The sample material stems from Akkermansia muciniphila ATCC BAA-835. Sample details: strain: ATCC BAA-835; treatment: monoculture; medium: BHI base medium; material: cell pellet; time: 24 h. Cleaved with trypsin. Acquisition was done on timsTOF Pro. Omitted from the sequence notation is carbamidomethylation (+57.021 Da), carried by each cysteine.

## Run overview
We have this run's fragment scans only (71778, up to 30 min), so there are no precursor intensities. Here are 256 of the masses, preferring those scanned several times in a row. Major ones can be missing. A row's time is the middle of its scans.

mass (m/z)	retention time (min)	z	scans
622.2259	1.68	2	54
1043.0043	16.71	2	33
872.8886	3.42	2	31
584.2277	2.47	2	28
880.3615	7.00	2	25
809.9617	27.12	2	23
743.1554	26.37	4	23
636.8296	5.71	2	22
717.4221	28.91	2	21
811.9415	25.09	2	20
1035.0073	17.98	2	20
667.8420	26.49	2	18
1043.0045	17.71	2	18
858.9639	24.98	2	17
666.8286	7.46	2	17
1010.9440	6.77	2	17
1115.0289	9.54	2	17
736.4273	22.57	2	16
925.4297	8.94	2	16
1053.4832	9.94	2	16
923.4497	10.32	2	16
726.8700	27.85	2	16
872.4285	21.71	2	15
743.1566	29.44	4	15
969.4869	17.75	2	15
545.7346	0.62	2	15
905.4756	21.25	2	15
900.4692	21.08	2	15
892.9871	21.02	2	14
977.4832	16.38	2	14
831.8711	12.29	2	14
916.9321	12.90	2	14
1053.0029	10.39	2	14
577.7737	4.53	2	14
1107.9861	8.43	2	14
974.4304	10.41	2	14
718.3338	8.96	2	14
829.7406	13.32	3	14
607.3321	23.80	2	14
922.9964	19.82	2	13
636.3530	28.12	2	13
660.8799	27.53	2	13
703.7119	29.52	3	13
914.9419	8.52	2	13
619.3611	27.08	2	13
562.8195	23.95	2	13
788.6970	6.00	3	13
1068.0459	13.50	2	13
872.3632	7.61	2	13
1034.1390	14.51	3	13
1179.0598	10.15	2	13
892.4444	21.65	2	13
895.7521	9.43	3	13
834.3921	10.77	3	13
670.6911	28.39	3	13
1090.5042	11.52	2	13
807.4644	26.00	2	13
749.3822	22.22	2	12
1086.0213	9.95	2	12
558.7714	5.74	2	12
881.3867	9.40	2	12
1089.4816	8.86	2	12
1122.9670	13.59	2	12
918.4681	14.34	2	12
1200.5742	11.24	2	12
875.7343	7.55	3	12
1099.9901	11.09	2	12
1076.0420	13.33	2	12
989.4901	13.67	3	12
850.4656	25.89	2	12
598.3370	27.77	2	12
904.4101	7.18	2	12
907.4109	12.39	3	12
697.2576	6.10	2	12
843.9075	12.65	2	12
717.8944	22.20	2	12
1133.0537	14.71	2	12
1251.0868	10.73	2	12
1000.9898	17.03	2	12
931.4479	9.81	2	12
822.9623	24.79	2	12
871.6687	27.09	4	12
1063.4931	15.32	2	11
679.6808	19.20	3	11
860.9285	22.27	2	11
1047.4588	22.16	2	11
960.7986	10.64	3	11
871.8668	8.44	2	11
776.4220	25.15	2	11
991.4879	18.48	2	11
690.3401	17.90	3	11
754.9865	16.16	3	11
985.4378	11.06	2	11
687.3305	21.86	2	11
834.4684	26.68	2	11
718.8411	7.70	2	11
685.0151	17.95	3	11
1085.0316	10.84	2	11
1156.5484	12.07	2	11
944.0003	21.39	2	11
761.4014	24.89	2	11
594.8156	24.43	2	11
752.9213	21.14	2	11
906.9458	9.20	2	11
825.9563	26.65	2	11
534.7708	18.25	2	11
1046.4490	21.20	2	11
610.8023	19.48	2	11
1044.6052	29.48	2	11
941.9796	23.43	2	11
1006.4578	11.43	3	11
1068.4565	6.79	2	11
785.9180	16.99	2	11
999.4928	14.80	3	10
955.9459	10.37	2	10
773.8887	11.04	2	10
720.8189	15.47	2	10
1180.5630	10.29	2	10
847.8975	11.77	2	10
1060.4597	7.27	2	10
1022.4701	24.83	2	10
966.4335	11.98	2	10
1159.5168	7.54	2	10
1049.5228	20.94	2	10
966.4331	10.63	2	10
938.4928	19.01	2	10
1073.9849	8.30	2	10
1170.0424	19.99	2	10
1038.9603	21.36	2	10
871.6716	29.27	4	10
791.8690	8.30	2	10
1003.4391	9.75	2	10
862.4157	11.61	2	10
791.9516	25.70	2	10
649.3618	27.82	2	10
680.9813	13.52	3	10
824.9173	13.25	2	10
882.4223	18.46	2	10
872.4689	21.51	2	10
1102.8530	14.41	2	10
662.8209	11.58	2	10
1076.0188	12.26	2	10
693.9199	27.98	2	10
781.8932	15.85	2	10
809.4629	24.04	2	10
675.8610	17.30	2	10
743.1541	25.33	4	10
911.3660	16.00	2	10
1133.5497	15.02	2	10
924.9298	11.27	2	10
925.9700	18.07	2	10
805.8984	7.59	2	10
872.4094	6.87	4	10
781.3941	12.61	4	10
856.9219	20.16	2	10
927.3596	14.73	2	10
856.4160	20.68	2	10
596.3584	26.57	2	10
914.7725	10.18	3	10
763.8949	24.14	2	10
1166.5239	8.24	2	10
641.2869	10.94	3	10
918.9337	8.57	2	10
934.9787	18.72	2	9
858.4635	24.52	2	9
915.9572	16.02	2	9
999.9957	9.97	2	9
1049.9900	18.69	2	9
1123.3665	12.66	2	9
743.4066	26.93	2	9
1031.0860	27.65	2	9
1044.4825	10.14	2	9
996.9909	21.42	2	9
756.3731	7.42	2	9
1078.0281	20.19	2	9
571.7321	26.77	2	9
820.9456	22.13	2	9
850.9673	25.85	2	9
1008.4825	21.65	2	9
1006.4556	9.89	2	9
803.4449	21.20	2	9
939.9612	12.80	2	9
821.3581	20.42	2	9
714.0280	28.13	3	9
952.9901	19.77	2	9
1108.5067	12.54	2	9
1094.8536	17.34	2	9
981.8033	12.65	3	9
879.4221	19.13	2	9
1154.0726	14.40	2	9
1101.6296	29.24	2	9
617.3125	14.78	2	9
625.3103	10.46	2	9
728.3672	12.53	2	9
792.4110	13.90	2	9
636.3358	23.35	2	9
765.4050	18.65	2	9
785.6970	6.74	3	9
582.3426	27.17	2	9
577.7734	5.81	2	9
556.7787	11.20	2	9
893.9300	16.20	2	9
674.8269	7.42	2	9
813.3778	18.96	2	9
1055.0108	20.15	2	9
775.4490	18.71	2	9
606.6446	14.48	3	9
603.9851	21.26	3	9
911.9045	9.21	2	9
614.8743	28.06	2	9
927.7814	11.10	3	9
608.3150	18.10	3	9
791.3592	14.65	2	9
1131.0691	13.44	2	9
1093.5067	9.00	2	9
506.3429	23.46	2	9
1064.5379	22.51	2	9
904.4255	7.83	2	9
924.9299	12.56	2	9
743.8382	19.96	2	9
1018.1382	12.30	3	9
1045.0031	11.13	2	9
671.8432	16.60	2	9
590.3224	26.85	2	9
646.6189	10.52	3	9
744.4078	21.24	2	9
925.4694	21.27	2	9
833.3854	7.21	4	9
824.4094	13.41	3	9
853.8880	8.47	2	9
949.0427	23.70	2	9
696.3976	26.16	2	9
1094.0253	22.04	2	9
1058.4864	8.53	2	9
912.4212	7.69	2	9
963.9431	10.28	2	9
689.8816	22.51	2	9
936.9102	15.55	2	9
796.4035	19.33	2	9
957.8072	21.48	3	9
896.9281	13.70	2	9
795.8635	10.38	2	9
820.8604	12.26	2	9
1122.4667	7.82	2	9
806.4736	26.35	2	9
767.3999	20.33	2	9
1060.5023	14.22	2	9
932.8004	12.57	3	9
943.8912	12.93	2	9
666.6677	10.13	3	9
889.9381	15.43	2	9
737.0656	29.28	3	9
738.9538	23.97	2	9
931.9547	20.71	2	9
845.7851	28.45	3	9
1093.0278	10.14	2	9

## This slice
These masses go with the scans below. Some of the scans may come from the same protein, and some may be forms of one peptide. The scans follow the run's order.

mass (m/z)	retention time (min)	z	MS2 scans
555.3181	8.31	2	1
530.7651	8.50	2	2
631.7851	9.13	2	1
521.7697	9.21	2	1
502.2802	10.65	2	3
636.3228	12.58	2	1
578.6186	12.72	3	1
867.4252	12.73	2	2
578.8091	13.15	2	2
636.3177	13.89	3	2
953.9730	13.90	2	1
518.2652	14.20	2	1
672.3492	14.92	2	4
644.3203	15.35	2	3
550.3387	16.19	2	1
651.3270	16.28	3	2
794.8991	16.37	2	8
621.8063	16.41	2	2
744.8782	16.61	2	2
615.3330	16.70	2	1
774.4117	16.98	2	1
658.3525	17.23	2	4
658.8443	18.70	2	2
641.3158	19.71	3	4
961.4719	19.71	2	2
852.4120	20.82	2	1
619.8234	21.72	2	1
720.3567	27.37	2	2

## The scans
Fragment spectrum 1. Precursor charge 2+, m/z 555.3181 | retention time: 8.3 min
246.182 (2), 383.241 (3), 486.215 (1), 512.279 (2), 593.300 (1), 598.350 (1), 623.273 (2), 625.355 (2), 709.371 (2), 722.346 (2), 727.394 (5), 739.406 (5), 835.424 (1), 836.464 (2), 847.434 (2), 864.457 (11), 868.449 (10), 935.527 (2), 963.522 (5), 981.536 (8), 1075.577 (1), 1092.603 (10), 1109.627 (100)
Likeliest peptide: KLENLEHVK (near certain)
Protein: ABC transporter related (Amuc_0003, B2UL61)
Ions assigned: 246.182 y2, 383.241 y3, 486.215 int. ENLE, 512.279 y4, 598.350 b5, 625.355 y5, 727.394 b6, 739.406 y6, 836.464 a7, 847.434 b7-NH3, 864.457 b7, 868.449 y7, 935.527 a8, 963.522 b8, 981.536 y8, 1109.627 p

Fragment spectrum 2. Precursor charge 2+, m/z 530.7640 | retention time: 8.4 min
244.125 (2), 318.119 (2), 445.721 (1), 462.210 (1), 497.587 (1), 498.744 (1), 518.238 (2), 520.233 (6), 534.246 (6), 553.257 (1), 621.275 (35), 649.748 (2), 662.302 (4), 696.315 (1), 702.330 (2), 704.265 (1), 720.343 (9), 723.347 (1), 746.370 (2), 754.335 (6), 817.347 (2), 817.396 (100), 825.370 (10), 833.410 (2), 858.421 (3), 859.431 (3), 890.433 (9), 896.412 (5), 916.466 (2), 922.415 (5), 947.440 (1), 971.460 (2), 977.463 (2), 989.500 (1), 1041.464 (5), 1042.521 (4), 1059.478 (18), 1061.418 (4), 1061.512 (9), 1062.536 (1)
Likeliest peptide: SGVPVSQACR (near certain)
Protein: Type I restriction enzyme endonuclease subunit (Amuc_1913, B2UNL0)
Ions assigned: 244.125 b3, 318.119 y2-NH3, 534.246 y4, 621.275 y5, 702.330 y6-H2O, 720.343 y6, 817.396 y7, 916.466 y8

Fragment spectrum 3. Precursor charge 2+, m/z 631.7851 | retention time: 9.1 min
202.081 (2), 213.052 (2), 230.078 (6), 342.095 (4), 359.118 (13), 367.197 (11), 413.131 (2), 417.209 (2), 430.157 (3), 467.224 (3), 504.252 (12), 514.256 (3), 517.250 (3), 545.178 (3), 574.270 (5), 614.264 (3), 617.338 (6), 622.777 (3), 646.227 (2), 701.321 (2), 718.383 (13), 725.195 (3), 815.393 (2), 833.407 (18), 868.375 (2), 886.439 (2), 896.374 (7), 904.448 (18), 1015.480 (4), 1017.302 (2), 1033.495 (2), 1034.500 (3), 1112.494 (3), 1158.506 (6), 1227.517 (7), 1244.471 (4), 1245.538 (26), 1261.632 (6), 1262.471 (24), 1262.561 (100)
Likeliest peptide: DNEADTLHYGK (near certain)
Protein: Type I restriction enzyme endonuclease subunit (Amuc_1913, B2UNL0)
Ions assigned: 202.081 a2, 213.052 b2-NH3, 230.078 b2, 342.095 b3-NH3, 359.118 b3, 367.197 y3, 413.131 b4-NH3, 417.209 y7++, 430.157 b4, 467.224 int. DTLH, 504.252 y4, 517.250 y9++, 545.178 b5, 574.270 y10++, 617.338 y5, 622.777 p-H2O++, 646.227 b6, 718.383 y6, 815.393 y7-H2O, 833.407 y7, 868.375 a8, 886.439 y8-H2O, 896.374 b8, 904.448 y8, 1015.480 y9-H2O, 1033.495 y9, 1034.500 y9 isotope, 1262.561 p

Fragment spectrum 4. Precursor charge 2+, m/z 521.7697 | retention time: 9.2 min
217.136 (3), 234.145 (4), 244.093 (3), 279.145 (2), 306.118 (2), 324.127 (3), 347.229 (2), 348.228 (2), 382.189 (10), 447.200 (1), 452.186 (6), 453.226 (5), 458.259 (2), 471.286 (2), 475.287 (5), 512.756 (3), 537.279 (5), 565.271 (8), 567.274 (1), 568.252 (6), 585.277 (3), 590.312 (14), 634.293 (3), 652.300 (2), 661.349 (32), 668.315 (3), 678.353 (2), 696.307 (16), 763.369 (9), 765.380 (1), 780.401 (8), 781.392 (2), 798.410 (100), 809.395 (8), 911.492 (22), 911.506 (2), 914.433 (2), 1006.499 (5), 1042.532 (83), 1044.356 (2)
Likeliest peptide: MIHADQLSK (near certain)
Protein: ABC transporter related (Amuc_0003, B2UL61)
Ions assigned: 217.136 a2, 234.145 y2, 244.093 int. DQ, 324.127 int. HAD, 347.229 y3, 382.189 b3, 452.186 int. HADQ, 453.226 b4, 458.259 y4-NH3, 475.287 y4, 568.252 b5, 590.312 y5, 661.349 y6, 668.315 a6, 696.307 b6, 780.401 y7-H2O, 798.410 y7, 809.395 b7, 911.492 y8, 1042.532 p

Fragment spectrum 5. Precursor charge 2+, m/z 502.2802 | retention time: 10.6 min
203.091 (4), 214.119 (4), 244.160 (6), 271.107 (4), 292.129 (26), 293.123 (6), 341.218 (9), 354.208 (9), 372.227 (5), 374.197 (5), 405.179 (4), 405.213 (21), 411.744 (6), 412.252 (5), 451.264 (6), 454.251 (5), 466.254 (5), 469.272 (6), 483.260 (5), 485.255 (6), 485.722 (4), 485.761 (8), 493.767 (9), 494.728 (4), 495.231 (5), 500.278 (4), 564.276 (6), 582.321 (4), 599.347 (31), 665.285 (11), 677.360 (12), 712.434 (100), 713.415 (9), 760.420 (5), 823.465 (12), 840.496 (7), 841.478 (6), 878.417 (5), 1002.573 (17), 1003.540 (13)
Likeliest peptide: YQIVQQPK (near certain)
Protein: Type I restriction enzyme endonuclease subunit (Amuc_1913, B2UNL0)
Ions assigned: 292.129 b2, 341.218 int. QIV, 372.227 y3, 405.213 b3, 483.260 y4-NH3, 493.767 p-NH3++, 500.278 y4, 582.321 y5-NH3, 599.347 y5, 712.434 y6, 823.465 y7-NH3, 840.496 y7

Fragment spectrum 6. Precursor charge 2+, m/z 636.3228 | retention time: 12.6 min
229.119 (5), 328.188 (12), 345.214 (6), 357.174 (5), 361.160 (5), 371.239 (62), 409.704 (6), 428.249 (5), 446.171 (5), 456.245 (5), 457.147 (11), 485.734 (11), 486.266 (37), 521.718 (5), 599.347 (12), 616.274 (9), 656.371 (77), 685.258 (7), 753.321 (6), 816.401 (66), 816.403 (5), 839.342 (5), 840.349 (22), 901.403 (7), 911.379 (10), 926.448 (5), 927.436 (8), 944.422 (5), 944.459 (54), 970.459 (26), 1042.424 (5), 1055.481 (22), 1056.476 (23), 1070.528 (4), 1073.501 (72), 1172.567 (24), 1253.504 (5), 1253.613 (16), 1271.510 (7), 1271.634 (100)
Likeliest peptide: VVEQCGLDPVR (near certain)
Protein: ABC transporter related (Amuc_0003, B2UL61)
Ions assigned: 229.119 int. VE, 328.188 b3, 357.174 int. VEQ, 371.239 y3, 428.249 a4, 446.171 int. CGLD, 456.245 b4, 486.266 y4, 599.347 y5, 616.274 b5, 656.371 y6, 816.403 y7, 901.403 b8, 926.448 y8-H2O, 927.436 y8-NH3, 944.459 y8, 1055.481 y9-H2O, 1056.476 y9-NH3, 1073.501 y9, 1172.567 y10, 1271.634 p

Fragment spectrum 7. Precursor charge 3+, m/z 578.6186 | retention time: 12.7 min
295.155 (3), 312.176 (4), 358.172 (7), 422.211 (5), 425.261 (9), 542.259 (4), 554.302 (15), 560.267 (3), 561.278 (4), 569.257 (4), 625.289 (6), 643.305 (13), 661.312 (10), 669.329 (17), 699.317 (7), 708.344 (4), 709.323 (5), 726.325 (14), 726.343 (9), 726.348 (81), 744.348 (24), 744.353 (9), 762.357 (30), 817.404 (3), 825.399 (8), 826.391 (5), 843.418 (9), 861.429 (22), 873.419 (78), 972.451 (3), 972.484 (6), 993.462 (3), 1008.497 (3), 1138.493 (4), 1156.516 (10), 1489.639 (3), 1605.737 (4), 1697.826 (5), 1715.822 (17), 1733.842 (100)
Likeliest peptide: KDNTTTTVFGDELHR (near certain)
Protein: Type I restriction enzyme endonuclease subunit (Amuc_1913, B2UNL0)
Ions assigned: 312.176 y2, 358.172 b3, 422.211 b8-H2O++, 425.261 y3, 542.259 b5-H2O, 554.302 y4, 560.267 b5, 643.305 b6-H2O, 661.312 b6, 669.329 y5, 708.344 y6-H2O, 709.323 y6-NH3, 726.348 y6, 744.353 b7-H2O, 762.357 b7, 843.418 b8-H2O, 861.429 b8, 873.419 y7, 972.484 y8, 1008.497 b9, 1605.737 y14, 1733.842 p

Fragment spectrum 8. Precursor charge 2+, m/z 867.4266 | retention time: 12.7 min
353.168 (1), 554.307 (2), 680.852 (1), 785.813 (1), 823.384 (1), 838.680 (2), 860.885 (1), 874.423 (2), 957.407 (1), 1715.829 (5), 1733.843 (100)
Likeliest peptide: KDNTTTTVFGDELHR (toss-up)
Protein: Type I restriction enzyme endonuclease subunit (Amuc_1913, B2UNL0), if the peptide is right
Ions assigned: 554.307 y4, 1733.843 p

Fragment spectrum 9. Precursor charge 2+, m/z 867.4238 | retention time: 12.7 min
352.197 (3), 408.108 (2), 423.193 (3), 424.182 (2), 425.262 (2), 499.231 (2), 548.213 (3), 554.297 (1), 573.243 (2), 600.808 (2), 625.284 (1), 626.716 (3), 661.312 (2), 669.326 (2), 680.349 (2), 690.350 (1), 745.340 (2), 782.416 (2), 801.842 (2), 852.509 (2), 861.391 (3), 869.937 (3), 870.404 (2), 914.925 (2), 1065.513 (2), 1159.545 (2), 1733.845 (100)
The same neutral mass as scan 7, in a different charge state and at about the same time. Shared peaks include scan 7's b6, y3, y4 and y5.
Likeliest peptide: KDNTTTTVFGDELHR (very likely)
Protein: Type I restriction enzyme endonuclease subunit (Amuc_1913, B2UNL0)
Ions assigned: 425.262 y3, 554.297 y4, 661.312 b6, 669.326 y5, 745.340 b7-NH3, 1065.513 b10

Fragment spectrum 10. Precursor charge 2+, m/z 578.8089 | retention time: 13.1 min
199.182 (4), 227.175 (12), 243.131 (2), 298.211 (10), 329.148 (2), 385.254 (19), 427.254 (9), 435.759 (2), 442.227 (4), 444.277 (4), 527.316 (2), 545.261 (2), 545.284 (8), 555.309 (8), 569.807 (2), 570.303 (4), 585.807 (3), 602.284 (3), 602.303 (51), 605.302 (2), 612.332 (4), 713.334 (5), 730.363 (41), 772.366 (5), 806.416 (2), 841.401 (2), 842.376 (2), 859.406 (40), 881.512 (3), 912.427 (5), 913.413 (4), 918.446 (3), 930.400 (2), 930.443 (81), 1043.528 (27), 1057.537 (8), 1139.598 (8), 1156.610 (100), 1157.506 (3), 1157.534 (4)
Likeliest peptide: LLAEQGCPLR (near certain)
Protein: ABC transporter related (Amuc_0003, B2UL61)
Ions assigned: 199.182 a2, 227.175 b2, 298.211 b3, 385.254 y3, 427.254 b4, 442.227 int. LAEQ, 527.316 a5, 545.284 y4, 555.309 b5, 569.807 p-H2O++, 602.303 y5, 612.332 b6, 713.334 y6-NH3, 730.363 y6, 772.366 b7, 841.401 y7-H2O, 842.376 y7-NH3, 859.406 y7, 912.427 y8-H2O, 913.413 y8-NH3, 930.443 y8, 1043.528 y9, 1156.610 p

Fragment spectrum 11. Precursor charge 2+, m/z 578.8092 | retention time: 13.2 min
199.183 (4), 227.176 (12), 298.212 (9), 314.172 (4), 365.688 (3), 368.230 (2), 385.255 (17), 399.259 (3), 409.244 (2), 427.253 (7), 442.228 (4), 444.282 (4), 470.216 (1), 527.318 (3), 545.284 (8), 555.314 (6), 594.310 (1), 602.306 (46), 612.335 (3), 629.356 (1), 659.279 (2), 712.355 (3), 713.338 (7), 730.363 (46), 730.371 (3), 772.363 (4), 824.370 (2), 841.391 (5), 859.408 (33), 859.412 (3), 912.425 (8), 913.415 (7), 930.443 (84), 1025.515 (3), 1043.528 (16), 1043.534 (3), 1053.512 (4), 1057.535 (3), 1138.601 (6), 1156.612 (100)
Same precursor as scan 10 and at about the same time. Shared peaks include scan 10's b7, y3, y4, y5, y6, y7, y8 and y9.
Likeliest peptide: LLAEQGCPLR (near certain)
Protein: ABC transporter related (Amuc_0003, B2UL61)
Ions assigned: 199.183 a2, 227.176 b2, 298.212 b3, 314.172 int. LAE, 365.688 y6++, 368.230 y3-NH3, 385.255 y3, 399.259 a4, 409.244 b4-H2O, 427.253 b4, 442.228 int. LAEQ, 527.318 a5, 545.284 y4, 555.314 b5, 602.306 y5, 612.335 b6, 713.338 y6-NH3, 730.363 y6, 772.363 b7, 841.391 y7-H2O, 859.408 y7, 912.425 y8-H2O, 913.415 y8-NH3, 930.443 y8, 1025.515 y9-H2O, 1043.528 y9, 1156.612 p

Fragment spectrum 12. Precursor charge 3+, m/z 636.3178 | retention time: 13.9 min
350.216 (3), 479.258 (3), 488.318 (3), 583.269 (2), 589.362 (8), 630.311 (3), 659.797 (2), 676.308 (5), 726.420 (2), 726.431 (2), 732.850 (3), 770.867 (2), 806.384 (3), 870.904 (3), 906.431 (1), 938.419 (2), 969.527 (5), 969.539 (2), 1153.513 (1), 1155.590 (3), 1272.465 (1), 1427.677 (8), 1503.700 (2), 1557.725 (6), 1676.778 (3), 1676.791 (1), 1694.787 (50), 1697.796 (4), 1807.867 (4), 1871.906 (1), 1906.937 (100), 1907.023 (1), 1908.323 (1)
Likeliest peptide: VIHEGTDADGWHTLTVR (near certain)
Protein: ABC transporter related (Amuc_0003, B2UL61)
Ions assigned: 350.216 b3, 479.258 b4, 488.318 y4, 589.362 y5, 630.311 p-H2O+++, 659.797 b12++, 726.431 y6, 938.419 b9, 969.527 y8, 1155.590 y10, 1557.725 y14, 1676.778 y15-H2O, 1694.787 y15, 1807.867 y16, 1906.937 p

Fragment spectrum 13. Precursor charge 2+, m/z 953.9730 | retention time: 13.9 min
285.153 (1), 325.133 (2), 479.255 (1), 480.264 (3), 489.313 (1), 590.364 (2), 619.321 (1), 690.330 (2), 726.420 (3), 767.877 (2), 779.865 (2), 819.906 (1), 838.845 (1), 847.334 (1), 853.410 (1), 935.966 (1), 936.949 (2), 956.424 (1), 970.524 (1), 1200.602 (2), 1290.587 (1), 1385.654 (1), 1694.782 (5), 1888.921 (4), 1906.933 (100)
The same neutral mass as scan 12, at another charge and at about the same time. Shared peaks include that scan's b4, y6 and y15.
Likeliest peptide: VIHEGTDADGWHTLTVR (toss-up)
Protein: ABC transporter related (Amuc_0003, B2UL61), if the peptide is right
Ions assigned: 479.255 b4, 619.321 b6-H2O, 726.420 y6, 1694.782 y15, 1906.933 p

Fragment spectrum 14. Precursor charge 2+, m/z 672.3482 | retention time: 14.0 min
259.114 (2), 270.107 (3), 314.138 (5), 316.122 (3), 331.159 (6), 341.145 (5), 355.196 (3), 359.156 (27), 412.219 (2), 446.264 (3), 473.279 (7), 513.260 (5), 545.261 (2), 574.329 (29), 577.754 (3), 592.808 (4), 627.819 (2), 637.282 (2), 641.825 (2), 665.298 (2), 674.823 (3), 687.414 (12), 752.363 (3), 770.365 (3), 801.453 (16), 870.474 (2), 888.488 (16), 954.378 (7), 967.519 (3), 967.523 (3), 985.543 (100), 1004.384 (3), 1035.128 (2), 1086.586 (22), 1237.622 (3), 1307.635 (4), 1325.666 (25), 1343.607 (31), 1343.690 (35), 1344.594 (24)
Likeliest peptide: AADTPSNLTANLR (near certain)
Protein: ABC transporter related (Amuc_0003, B2UL61)
Ions assigned: 331.159 a4, 341.145 b4-H2O, 359.156 b4, 412.219 int. PSNL, 473.279 y4, 574.329 y5, 627.819 y12-H2O++, 687.414 y6, 752.363 b8-H2O, 770.365 b8, 801.453 y7, 870.474 y8-H2O, 888.488 y8, 967.523 y9-H2O, 985.543 y9, 1086.586 y10, 1343.690 p

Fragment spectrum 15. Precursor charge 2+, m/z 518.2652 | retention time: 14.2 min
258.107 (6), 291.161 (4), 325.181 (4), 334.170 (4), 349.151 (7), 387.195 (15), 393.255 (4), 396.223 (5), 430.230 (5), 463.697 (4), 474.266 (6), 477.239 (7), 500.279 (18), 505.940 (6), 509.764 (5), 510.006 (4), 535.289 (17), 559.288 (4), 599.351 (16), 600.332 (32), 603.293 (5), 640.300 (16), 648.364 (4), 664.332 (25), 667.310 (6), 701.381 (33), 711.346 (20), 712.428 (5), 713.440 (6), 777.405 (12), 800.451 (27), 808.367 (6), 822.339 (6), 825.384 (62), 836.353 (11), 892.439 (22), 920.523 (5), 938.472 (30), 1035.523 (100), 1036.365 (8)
Likeliest peptide: PLNAYGWSK (very likely)
Ions assigned: 325.181 b3, 349.151 int. NAY, 396.223 b4, 477.239 y4, 559.288 b5, 640.300 y5, 711.346 y6, 808.367 y7-NH3, 825.384 y7, 938.472 y8, 1035.523 p

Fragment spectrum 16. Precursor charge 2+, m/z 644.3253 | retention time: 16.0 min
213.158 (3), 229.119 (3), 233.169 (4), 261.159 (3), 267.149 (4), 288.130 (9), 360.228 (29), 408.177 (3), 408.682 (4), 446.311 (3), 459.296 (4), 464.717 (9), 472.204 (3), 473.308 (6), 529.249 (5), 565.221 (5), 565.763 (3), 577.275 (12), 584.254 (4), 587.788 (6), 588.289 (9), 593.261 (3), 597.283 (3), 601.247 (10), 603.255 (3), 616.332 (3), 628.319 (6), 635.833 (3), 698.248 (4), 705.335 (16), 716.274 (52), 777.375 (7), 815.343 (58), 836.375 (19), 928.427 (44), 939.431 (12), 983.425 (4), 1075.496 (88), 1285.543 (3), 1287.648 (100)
Likeliest peptide: IVFIVDECHR (near certain)
Protein: Type I restriction enzyme endonuclease subunit (Amuc_1913, B2UNL0)
Ions assigned: 213.158 b2, 261.159 int. FI, 360.228 b3, 408.177 y6++, 459.296 int. VFIV, 464.717 y7++, 472.204 y3, 473.308 b4, 529.249 y8-H2O++, 587.788 y9++, 588.289 y9++ isotope, 601.247 y4, 716.274 y5, 815.343 y6, 928.427 y7, 1075.496 y8, 1287.648 p
Looks chimeric with: GTFFMQGCNVK (2+, m/z 644.79): 577.275 y5, 584.254 b5, 705.335 y6, 836.375 y7

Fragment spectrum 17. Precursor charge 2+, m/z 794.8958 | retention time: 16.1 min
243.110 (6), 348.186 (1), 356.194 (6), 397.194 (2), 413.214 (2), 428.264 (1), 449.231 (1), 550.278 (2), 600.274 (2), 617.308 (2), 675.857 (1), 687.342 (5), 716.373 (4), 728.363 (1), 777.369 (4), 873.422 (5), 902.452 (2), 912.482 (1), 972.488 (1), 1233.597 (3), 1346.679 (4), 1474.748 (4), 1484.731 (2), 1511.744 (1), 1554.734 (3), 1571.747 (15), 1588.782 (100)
Likeliest peptide: NQLGGFVWHTTGSGK (near certain)
Protein: Type I restriction enzyme endonuclease subunit (Amuc_1913, B2UNL0)
Ions assigned: 243.110 b2, 348.186 y4, 356.194 b3, 413.214 b4, 449.231 y5, 550.278 y6, 600.274 b6-NH3, 617.308 b6, 687.342 y7, 716.373 b7, 873.422 y8, 902.452 b8, 972.488 y9, 1233.597 y12, 1346.679 y13, 1474.748 y14, 1588.782 p

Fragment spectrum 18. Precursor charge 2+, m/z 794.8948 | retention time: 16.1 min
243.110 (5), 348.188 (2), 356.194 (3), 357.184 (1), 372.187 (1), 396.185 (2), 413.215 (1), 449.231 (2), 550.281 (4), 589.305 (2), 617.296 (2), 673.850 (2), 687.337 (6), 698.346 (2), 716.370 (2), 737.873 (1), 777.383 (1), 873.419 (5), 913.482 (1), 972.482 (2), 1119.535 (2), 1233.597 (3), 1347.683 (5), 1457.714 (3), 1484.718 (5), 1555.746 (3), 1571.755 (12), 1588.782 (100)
The same precursor as scan 17 and at about the same time. Recurring here: that scan's b7, y4, y5, y6, y7, y8, y9 and y12.
Likeliest peptide: NQLGGFVWHTTGSGK (near certain)
Protein: Type I restriction enzyme endonuclease subunit (Amuc_1913, B2UNL0)
Ions assigned: 243.110 b2, 348.188 y4, 356.194 b3, 396.185 b4-NH3, 413.215 b4, 449.231 y5, 550.281 y6, 589.305 a6, 617.296 b6, 673.850 y13++, 687.337 y7, 716.370 b7, 737.873 y14++, 873.419 y8, 972.482 y9, 1233.597 y12, 1457.714 y14-NH3, 1588.782 p

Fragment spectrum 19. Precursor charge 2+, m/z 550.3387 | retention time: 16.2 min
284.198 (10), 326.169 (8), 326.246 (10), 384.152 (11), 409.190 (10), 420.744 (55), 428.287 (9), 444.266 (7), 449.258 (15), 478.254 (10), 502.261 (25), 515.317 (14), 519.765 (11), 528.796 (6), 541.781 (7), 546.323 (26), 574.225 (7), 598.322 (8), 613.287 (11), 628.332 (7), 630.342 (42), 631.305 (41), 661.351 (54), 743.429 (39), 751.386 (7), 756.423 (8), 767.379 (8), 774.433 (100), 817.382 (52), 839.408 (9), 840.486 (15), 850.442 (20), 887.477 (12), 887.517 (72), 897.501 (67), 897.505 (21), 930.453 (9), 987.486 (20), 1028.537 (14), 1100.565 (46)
Likeliest peptide: VIIIDQGTIK (near certain)
Protein: ABC transporter related (Amuc_0003, B2UL61)
Ions assigned: 326.246 b3, 444.266 y8++, 546.323 y5, 661.351 y6, 756.423 y7-H2O, 774.433 y7, 840.486 b8, 887.517 y8

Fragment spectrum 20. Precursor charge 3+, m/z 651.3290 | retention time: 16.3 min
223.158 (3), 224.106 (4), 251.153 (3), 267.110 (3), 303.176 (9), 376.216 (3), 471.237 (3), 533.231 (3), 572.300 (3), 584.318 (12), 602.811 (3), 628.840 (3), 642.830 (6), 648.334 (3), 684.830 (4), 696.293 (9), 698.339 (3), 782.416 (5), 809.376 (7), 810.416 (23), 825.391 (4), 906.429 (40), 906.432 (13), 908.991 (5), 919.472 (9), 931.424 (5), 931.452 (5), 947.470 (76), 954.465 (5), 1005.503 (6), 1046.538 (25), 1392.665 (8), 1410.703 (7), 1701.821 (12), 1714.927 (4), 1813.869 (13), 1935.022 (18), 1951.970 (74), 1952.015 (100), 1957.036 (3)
Likeliest peptide: HLGYLPEHVPLYDDQR (very likely)
Protein: ABC transporter related (Amuc_0003, B2UL61)
Ions assigned: 223.158 a2, 251.153 b2, 267.110 int. EH, 303.176 y2, 471.237 b4, 533.231 y4, 572.300 b10++, 584.318 b5, 628.840 b11++, 684.830 y11++, 696.293 y5, 782.416 a7, 809.376 y6, 810.416 b7, 825.391 b14++, 906.432 y7, 919.472 a8, 947.470 b8, 1005.503 y8, 1046.538 b9, 1701.821 y14, 1951.970 p

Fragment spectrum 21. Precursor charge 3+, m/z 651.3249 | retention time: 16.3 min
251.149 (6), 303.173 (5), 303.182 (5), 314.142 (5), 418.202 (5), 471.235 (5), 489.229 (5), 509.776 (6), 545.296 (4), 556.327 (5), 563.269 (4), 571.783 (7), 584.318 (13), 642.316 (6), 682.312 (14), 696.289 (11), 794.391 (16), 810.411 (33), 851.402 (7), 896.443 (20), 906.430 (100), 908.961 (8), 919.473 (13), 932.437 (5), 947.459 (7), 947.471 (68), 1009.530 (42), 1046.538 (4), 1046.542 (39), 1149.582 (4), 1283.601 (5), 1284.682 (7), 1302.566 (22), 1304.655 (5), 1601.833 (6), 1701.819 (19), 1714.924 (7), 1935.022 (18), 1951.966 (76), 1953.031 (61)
Same precursor as scan 20 and at about the same time. The peaks in common include that scan's b5, b7, b8, b9, y2, y5, y7 and y14.
Likeliest peptide: HLGYLPEHVPLYDDQR (near certain)
Protein: ABC transporter related (Amuc_0003, B2UL61)
Ions assigned: 251.149 b2, 303.173 y2, 418.202 y3, 471.235 b4, 556.327 a5, 563.269 y9-NH3++, 571.783 y9++, 584.318 b5, 696.289 y5, 810.411 b7, 851.402 y14++, 906.430 y7, 919.473 a8, 947.471 b8, 1046.542 b9, 1701.819 y14, 1951.966 p

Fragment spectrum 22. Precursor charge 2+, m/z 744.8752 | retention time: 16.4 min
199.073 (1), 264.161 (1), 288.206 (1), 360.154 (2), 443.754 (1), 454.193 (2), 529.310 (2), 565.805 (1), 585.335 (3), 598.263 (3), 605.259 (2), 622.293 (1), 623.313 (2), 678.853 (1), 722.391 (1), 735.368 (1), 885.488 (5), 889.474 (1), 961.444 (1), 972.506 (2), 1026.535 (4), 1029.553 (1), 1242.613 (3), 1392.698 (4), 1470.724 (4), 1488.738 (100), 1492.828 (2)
Likeliest peptide: MLSEHGWESAVLK selected as M+2 (likely)
Protein: Type I restriction enzyme endonuclease subunit (Amuc_1913, B2UNL0), if the peptide is right
Ions assigned: 598.263 b5, 735.368 p-NH3++, 889.474 y8, 1026.535 y9, 1242.613 y11

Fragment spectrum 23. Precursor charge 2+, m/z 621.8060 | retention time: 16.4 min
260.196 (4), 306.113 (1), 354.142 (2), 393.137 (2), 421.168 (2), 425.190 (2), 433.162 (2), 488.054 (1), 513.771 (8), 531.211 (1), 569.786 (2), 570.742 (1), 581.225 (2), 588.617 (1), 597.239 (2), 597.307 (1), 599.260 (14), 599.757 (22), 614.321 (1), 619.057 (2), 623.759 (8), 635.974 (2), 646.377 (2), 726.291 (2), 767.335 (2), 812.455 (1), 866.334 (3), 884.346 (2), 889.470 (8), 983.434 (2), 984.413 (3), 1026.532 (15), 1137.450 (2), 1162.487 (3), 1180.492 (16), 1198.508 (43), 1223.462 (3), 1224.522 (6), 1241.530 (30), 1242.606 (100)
Likeliest peptide: SEHGWESAVLK (near certain)
Protein: Type I restriction enzyme endonuclease subunit (Amuc_1913, B2UNL0)
Ions assigned: 260.196 y2, 354.142 b3, 513.771 y9++, 569.786 y10-NH3++, 597.239 b5, 646.377 y6, 726.291 b6, 866.334 b8-H2O, 884.346 b8, 889.470 y8, 983.434 b9, 1026.532 y9, 1242.606 p

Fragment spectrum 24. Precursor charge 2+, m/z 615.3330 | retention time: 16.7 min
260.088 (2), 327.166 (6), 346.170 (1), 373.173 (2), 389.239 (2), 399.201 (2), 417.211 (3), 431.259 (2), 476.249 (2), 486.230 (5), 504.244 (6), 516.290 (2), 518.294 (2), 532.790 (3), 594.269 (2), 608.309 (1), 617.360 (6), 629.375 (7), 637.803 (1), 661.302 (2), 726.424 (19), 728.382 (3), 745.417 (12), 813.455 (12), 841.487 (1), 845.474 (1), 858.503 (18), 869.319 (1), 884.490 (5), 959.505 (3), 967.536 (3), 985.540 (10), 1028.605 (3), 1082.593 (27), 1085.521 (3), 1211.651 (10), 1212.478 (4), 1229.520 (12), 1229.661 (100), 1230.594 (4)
Likeliest peptide: FPTASPLLNNR (near certain)
Protein: Type I restriction enzyme endonuclease subunit (Amuc_1913, B2UNL0)
Ions assigned: 399.201 b4-H2O, 417.211 b4, 476.249 a5, 486.230 b5-H2O, 504.244 b5, 516.290 y4, 532.790 y10-H2O++, 629.375 y5, 726.424 y6, 813.455 y7, 884.490 y8, 967.536 y9-H2O, 985.540 y9, 1082.593 y10, 1229.661 p
Looks chimeric with: SDGIIQVSIGGGK (2+, m/z 615.84): 260.088 b3, 373.173 b4, 431.259 y5, 518.294 y6, 617.360 y7, 745.417 y8, 858.503 y9, 1028.605 y11

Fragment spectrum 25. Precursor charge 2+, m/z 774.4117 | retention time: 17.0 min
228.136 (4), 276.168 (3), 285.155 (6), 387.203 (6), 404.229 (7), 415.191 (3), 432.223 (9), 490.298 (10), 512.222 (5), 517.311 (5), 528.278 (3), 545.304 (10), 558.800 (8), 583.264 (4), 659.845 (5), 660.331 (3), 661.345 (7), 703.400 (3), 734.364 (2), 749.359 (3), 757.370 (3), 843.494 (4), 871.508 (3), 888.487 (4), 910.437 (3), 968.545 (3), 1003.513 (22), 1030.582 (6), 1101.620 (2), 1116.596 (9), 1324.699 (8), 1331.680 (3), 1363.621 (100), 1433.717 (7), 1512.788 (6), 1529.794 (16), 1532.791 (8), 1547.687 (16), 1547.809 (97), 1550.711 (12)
Likeliest peptide: LNGFIN[+0.9840]GQNVTITR (near certain)
Protein: Type I restriction enzyme endonuclease subunit (Amuc_1913, B2UNL0)
Ions assigned: 228.136 b2, 276.168 y2, 285.155 b3, 404.229 a4, 415.191 b4-NH3, 432.223 b4, 490.298 y4, 517.311 a5, 528.278 b5-NH3, 545.304 b5, 558.800 y10++, 660.331 b6, 703.400 y6, 888.487 y8, 1003.513 y9, 1116.596 y10, 1547.809 p

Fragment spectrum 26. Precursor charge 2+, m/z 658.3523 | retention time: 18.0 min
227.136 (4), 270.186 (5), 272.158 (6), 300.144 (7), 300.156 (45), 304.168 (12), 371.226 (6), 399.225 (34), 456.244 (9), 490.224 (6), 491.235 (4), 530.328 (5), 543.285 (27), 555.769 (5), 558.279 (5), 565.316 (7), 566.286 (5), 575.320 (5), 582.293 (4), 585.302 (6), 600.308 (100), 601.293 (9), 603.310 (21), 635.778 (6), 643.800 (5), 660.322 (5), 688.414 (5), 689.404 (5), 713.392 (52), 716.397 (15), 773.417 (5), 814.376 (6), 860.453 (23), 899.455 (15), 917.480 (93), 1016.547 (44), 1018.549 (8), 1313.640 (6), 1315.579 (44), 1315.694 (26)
Likeliest peptide: GEIVGFLGPNGAGK (near certain)
Protein: ABC transporter related (Amuc_0003, B2UL61)
Ions assigned: 272.158 a3, 300.156 b3, 371.226 a4, 399.225 b4, 456.244 b5, 543.285 y6, 565.316 y12++, 575.320 a6, 585.302 b6-H2O, 600.308 y7, 603.310 b6, 713.392 y8, 716.397 b7, 773.417 b8, 860.453 y9, 917.480 y10, 1016.547 y11, 1315.694 p

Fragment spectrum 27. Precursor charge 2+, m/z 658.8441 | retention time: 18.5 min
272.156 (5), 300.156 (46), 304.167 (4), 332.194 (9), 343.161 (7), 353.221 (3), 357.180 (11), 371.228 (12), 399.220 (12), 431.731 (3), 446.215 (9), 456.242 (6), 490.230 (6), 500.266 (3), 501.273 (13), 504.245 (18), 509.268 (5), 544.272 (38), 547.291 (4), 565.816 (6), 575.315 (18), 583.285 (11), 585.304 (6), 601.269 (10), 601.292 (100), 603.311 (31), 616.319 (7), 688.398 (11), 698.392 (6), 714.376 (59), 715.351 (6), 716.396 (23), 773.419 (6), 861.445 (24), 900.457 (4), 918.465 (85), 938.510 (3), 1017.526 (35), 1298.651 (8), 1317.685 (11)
Relative to scan 26, the neutral mass is about 0.98 Da heavier. Recurring here: scan 26's b3, b4, b5, b6, b7 and b8. Shifted by that mass: scan 26's y6 to 544.272, y7 to 601.292, y8 to 714.376, y9 to 861.445, y10 to 918.465.
Likeliest peptide: GEIVGFLGPN[+0.9840]GAGK (very likely)
Protein: ABC transporter related (Amuc_0003, B2UL61)
Ions assigned: 272.156 a3, 300.156 b3, 304.167 int. VGF, 332.194 y4, 371.228 a4, 399.220 b4, 456.242 b5, 509.268 y11++, 544.272 y6, 565.816 y12++, 575.315 a6, 585.304 b6-H2O, 601.292 y7, 603.311 b6, 688.398 a7, 698.392 b7-H2O, 714.376 y8, 716.396 b7, 773.419 b8, 861.445 y9, 918.465 y10, 1017.526 y11

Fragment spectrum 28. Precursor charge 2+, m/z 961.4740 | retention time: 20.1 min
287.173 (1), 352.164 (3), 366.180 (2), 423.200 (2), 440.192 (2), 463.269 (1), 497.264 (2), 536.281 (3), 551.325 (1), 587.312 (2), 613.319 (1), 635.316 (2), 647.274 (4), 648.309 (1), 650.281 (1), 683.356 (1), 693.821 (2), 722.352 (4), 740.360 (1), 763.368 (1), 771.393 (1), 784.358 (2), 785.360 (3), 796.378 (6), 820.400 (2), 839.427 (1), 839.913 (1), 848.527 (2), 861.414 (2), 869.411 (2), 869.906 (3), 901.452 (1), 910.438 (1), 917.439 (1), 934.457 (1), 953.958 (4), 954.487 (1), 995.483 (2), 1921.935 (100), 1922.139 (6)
Likeliest peptide: AIFFGFSGTPIHEENQK (very likely)
Protein: Type I restriction enzyme endonuclease subunit (Amuc_1913, B2UNL0)
Ions assigned: 536.281 b5, 683.356 b6, 722.352 y13++, 784.358 y6, 869.411 y15++, 869.906 y15++ isotope, 910.438 b9-H2O, 917.439 y16-NH3++, 1921.935 p

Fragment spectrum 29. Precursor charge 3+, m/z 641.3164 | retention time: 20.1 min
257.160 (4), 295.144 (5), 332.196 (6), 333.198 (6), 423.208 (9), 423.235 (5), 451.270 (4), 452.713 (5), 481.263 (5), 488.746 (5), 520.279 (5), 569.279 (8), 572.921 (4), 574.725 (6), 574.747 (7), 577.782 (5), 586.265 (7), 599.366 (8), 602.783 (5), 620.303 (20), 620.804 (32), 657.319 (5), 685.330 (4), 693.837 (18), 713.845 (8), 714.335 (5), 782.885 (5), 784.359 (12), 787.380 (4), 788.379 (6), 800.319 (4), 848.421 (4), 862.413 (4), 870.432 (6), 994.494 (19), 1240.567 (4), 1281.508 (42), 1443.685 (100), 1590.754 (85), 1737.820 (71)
Likeliest peptide: AIFFGFSGTPIHEENQK (very likely)
Protein: Type I restriction enzyme endonuclease subunit (Amuc_1913, B2UNL0)
Ions assigned: 257.160 y2-H2O, 295.144 int. FF, 332.196 b3, 488.746 y8-H2O++, 620.303 y11++, 693.837 y12++, 784.359 y6, 994.494 y8, 1443.685 y13, 1590.754 y14, 1737.820 y15

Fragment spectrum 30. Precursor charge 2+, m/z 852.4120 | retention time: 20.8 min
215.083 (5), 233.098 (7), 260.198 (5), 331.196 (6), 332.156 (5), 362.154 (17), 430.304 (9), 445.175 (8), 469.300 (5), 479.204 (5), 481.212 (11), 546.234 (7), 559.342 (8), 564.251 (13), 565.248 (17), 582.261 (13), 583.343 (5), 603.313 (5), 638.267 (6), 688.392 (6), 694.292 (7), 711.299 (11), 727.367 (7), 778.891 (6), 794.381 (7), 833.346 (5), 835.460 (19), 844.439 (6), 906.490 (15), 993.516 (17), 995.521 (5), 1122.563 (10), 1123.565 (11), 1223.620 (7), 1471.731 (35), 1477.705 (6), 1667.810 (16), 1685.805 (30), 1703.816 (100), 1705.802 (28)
Likeliest peptide: MTFTTESAFEEAVIK (near certain)
Protein: Type I restriction enzyme endonuclease subunit (Amuc_1913, B2UNL0)
Ions assigned: 215.083 b2-H2O, 233.098 b2, 260.198 y2, 362.154 b3-H2O, 430.304 y4, 481.212 b4, 559.342 y5, 564.251 b5-H2O, 582.261 b5, 603.313 y11-H2O++, 688.392 y6, 711.299 b6, 727.367 y13-H2O++, 835.460 y7, 906.490 y8, 993.516 y9, 1122.563 y10, 1123.565 y10 isotope, 1223.620 y11, 1471.731 y13, 1703.816 p
Looks chimeric with: LLLENPETFMGQSPK (2+, m/z 852.44): 331.196 y3, 469.300 b4, 583.343 b5, 1477.705 y13

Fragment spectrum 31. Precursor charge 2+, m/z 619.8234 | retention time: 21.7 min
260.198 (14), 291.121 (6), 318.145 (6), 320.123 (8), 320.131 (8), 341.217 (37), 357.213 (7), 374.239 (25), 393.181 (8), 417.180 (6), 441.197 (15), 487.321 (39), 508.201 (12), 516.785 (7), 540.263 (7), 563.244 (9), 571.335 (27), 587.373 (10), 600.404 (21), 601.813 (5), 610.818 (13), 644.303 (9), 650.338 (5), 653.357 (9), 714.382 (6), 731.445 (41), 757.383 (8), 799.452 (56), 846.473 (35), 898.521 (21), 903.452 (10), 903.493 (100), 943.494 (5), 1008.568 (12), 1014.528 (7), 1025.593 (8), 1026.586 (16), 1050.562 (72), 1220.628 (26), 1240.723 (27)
Likeliest peptide: STFGDMLINIK (near certain)
Protein: Type I restriction enzyme endonuclease subunit (Amuc_1913, B2UNL0)
Ions assigned: 260.198 y2, 318.145 b3-H2O, 320.123 int. FGD, 357.213 y3-NH3, 374.239 y3, 393.181 b4, 417.180 int. GDML, 487.321 y4, 508.201 b5, 516.785 y9-H2O++, 600.404 y5, 610.818 p-H2O++, 731.445 y6, 846.473 y7, 903.493 y8, 1050.562 y9
Looks chimeric with: VLQVPDIDVLK (2+, m/z 619.87): 341.217 b3, 587.373 y5, 799.452 y7, 898.521 y8, 1026.586 y9

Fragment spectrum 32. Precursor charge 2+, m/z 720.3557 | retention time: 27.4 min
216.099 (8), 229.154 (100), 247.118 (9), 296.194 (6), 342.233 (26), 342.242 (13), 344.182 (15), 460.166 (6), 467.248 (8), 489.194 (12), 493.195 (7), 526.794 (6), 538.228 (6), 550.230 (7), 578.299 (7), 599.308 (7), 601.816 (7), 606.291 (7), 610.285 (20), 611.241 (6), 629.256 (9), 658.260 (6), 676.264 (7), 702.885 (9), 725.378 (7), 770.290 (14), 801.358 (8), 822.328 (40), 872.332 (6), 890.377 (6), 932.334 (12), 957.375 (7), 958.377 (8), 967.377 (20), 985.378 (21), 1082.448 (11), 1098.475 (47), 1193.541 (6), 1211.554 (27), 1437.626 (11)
Likeliest peptide: not identified

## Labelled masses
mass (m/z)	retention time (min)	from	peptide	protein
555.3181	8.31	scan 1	KLENLEHVK	ABC transporter related (B2UL61)
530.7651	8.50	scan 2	SGVPVSQACR	Type I restriction enzyme endonuclease subunit (B2UNL0)
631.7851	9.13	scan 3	DNEADTLHYGK	Type I restriction enzyme endonuclease subunit (B2UNL0)
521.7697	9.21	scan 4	MIHADQLSK	ABC transporter related (B2UL61)
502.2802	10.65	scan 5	YQIVQQPK	Type I restriction enzyme endonuclease subunit (B2UNL0)
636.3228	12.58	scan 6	VVEQCGLDPVR	ABC transporter related (B2UL61)
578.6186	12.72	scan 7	KDNTTTTVFGDELHR	Type I restriction enzyme endonuclease subunit (B2UNL0)
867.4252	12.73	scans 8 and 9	KDNTTTTVFGDELHR	Type I restriction enzyme endonuclease subunit (B2UNL0)
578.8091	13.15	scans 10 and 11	LLAEQGCPLR	ABC transporter related (B2UL61)
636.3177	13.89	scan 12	VIHEGTDADGWHTLTVR	ABC transporter related (B2UL61)
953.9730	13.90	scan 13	VIHEGTDADGWHTLTVR (uncertain)	ABC transporter related (B2UL61), if the peptide is right
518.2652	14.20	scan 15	PLNAYGWSK	-
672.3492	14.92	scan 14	AADTPSNLTANLR	ABC transporter related (B2UL61)
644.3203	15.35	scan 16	IVFIVDECHR	Type I restriction enzyme endonuclease subunit (B2UNL0)
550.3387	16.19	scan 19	VIIIDQGTIK	ABC transporter related (B2UL61)
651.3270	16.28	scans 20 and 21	HLGYLPEHVPLYDDQR	ABC transporter related (B2UL61)
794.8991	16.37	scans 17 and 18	NQLGGFVWHTTGSGK	Type I restriction enzyme endonuclease subunit (B2UNL0)
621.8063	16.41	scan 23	SEHGWESAVLK	Type I restriction enzyme endonuclease subunit (B2UNL0)
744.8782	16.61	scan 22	MLSEHGWESAVLK selected as M+2 (uncertain)	Type I restriction enzyme endonuclease subunit (B2UNL0), if the peptide is right
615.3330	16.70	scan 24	FPTASPLLNNR	Type I restriction enzyme endonuclease subunit (B2UNL0)
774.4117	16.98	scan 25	LNGFIN[+0.9840]GQNVTITR	Type I restriction enzyme endonuclease subunit (B2UNL0)
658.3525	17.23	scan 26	GEIVGFLGPNGAGK	ABC transporter related (B2UL61)
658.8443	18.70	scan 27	GEIVGFLGPN[+0.9840]GAGK	ABC transporter related (B2UL61)
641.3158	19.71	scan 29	AIFFGFSGTPIHEENQK	Type I restriction enzyme endonuclease subunit (B2UNL0)
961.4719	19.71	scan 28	AIFFGFSGTPIHEENQK	Type I restriction enzyme endonuclease subunit (B2UNL0)
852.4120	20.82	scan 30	MTFTTESAFEEAVIK	Type I restriction enzyme endonuclease subunit (B2UNL0)
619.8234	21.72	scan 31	STFGDMLINIK	Type I restriction enzyme endonuclease subunit (B2UNL0)
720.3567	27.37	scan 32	unknown	-

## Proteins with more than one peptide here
- Scans 1, 4, 6, 10, 11, 12, 14, 19, 20, 21, 26 and 27: 9 peptides of ABC transporter related (Amuc_0003, B2UL61). These scans cover residues 1-9, 27-40, 75-90, 116-126, 201-223, 242-250, 252-268 and 282-291 of its 311 residues. Scan 13 may belong here too.
- Scans 2, 3, 5, 7, 9, 16, 17, 18, 23, 24, 25, 28, 29, 30 and 31: 12 peptides of Type I restriction enzyme endonuclease subunit (Amuc_1913, B2UNL0). These scans cover residues 1-15, 18-28, 79-103, 122-140, 161-170, 287-301, 402-422 and 428-459 of its 1039 residues. Scans 8 and 22 may belong here too.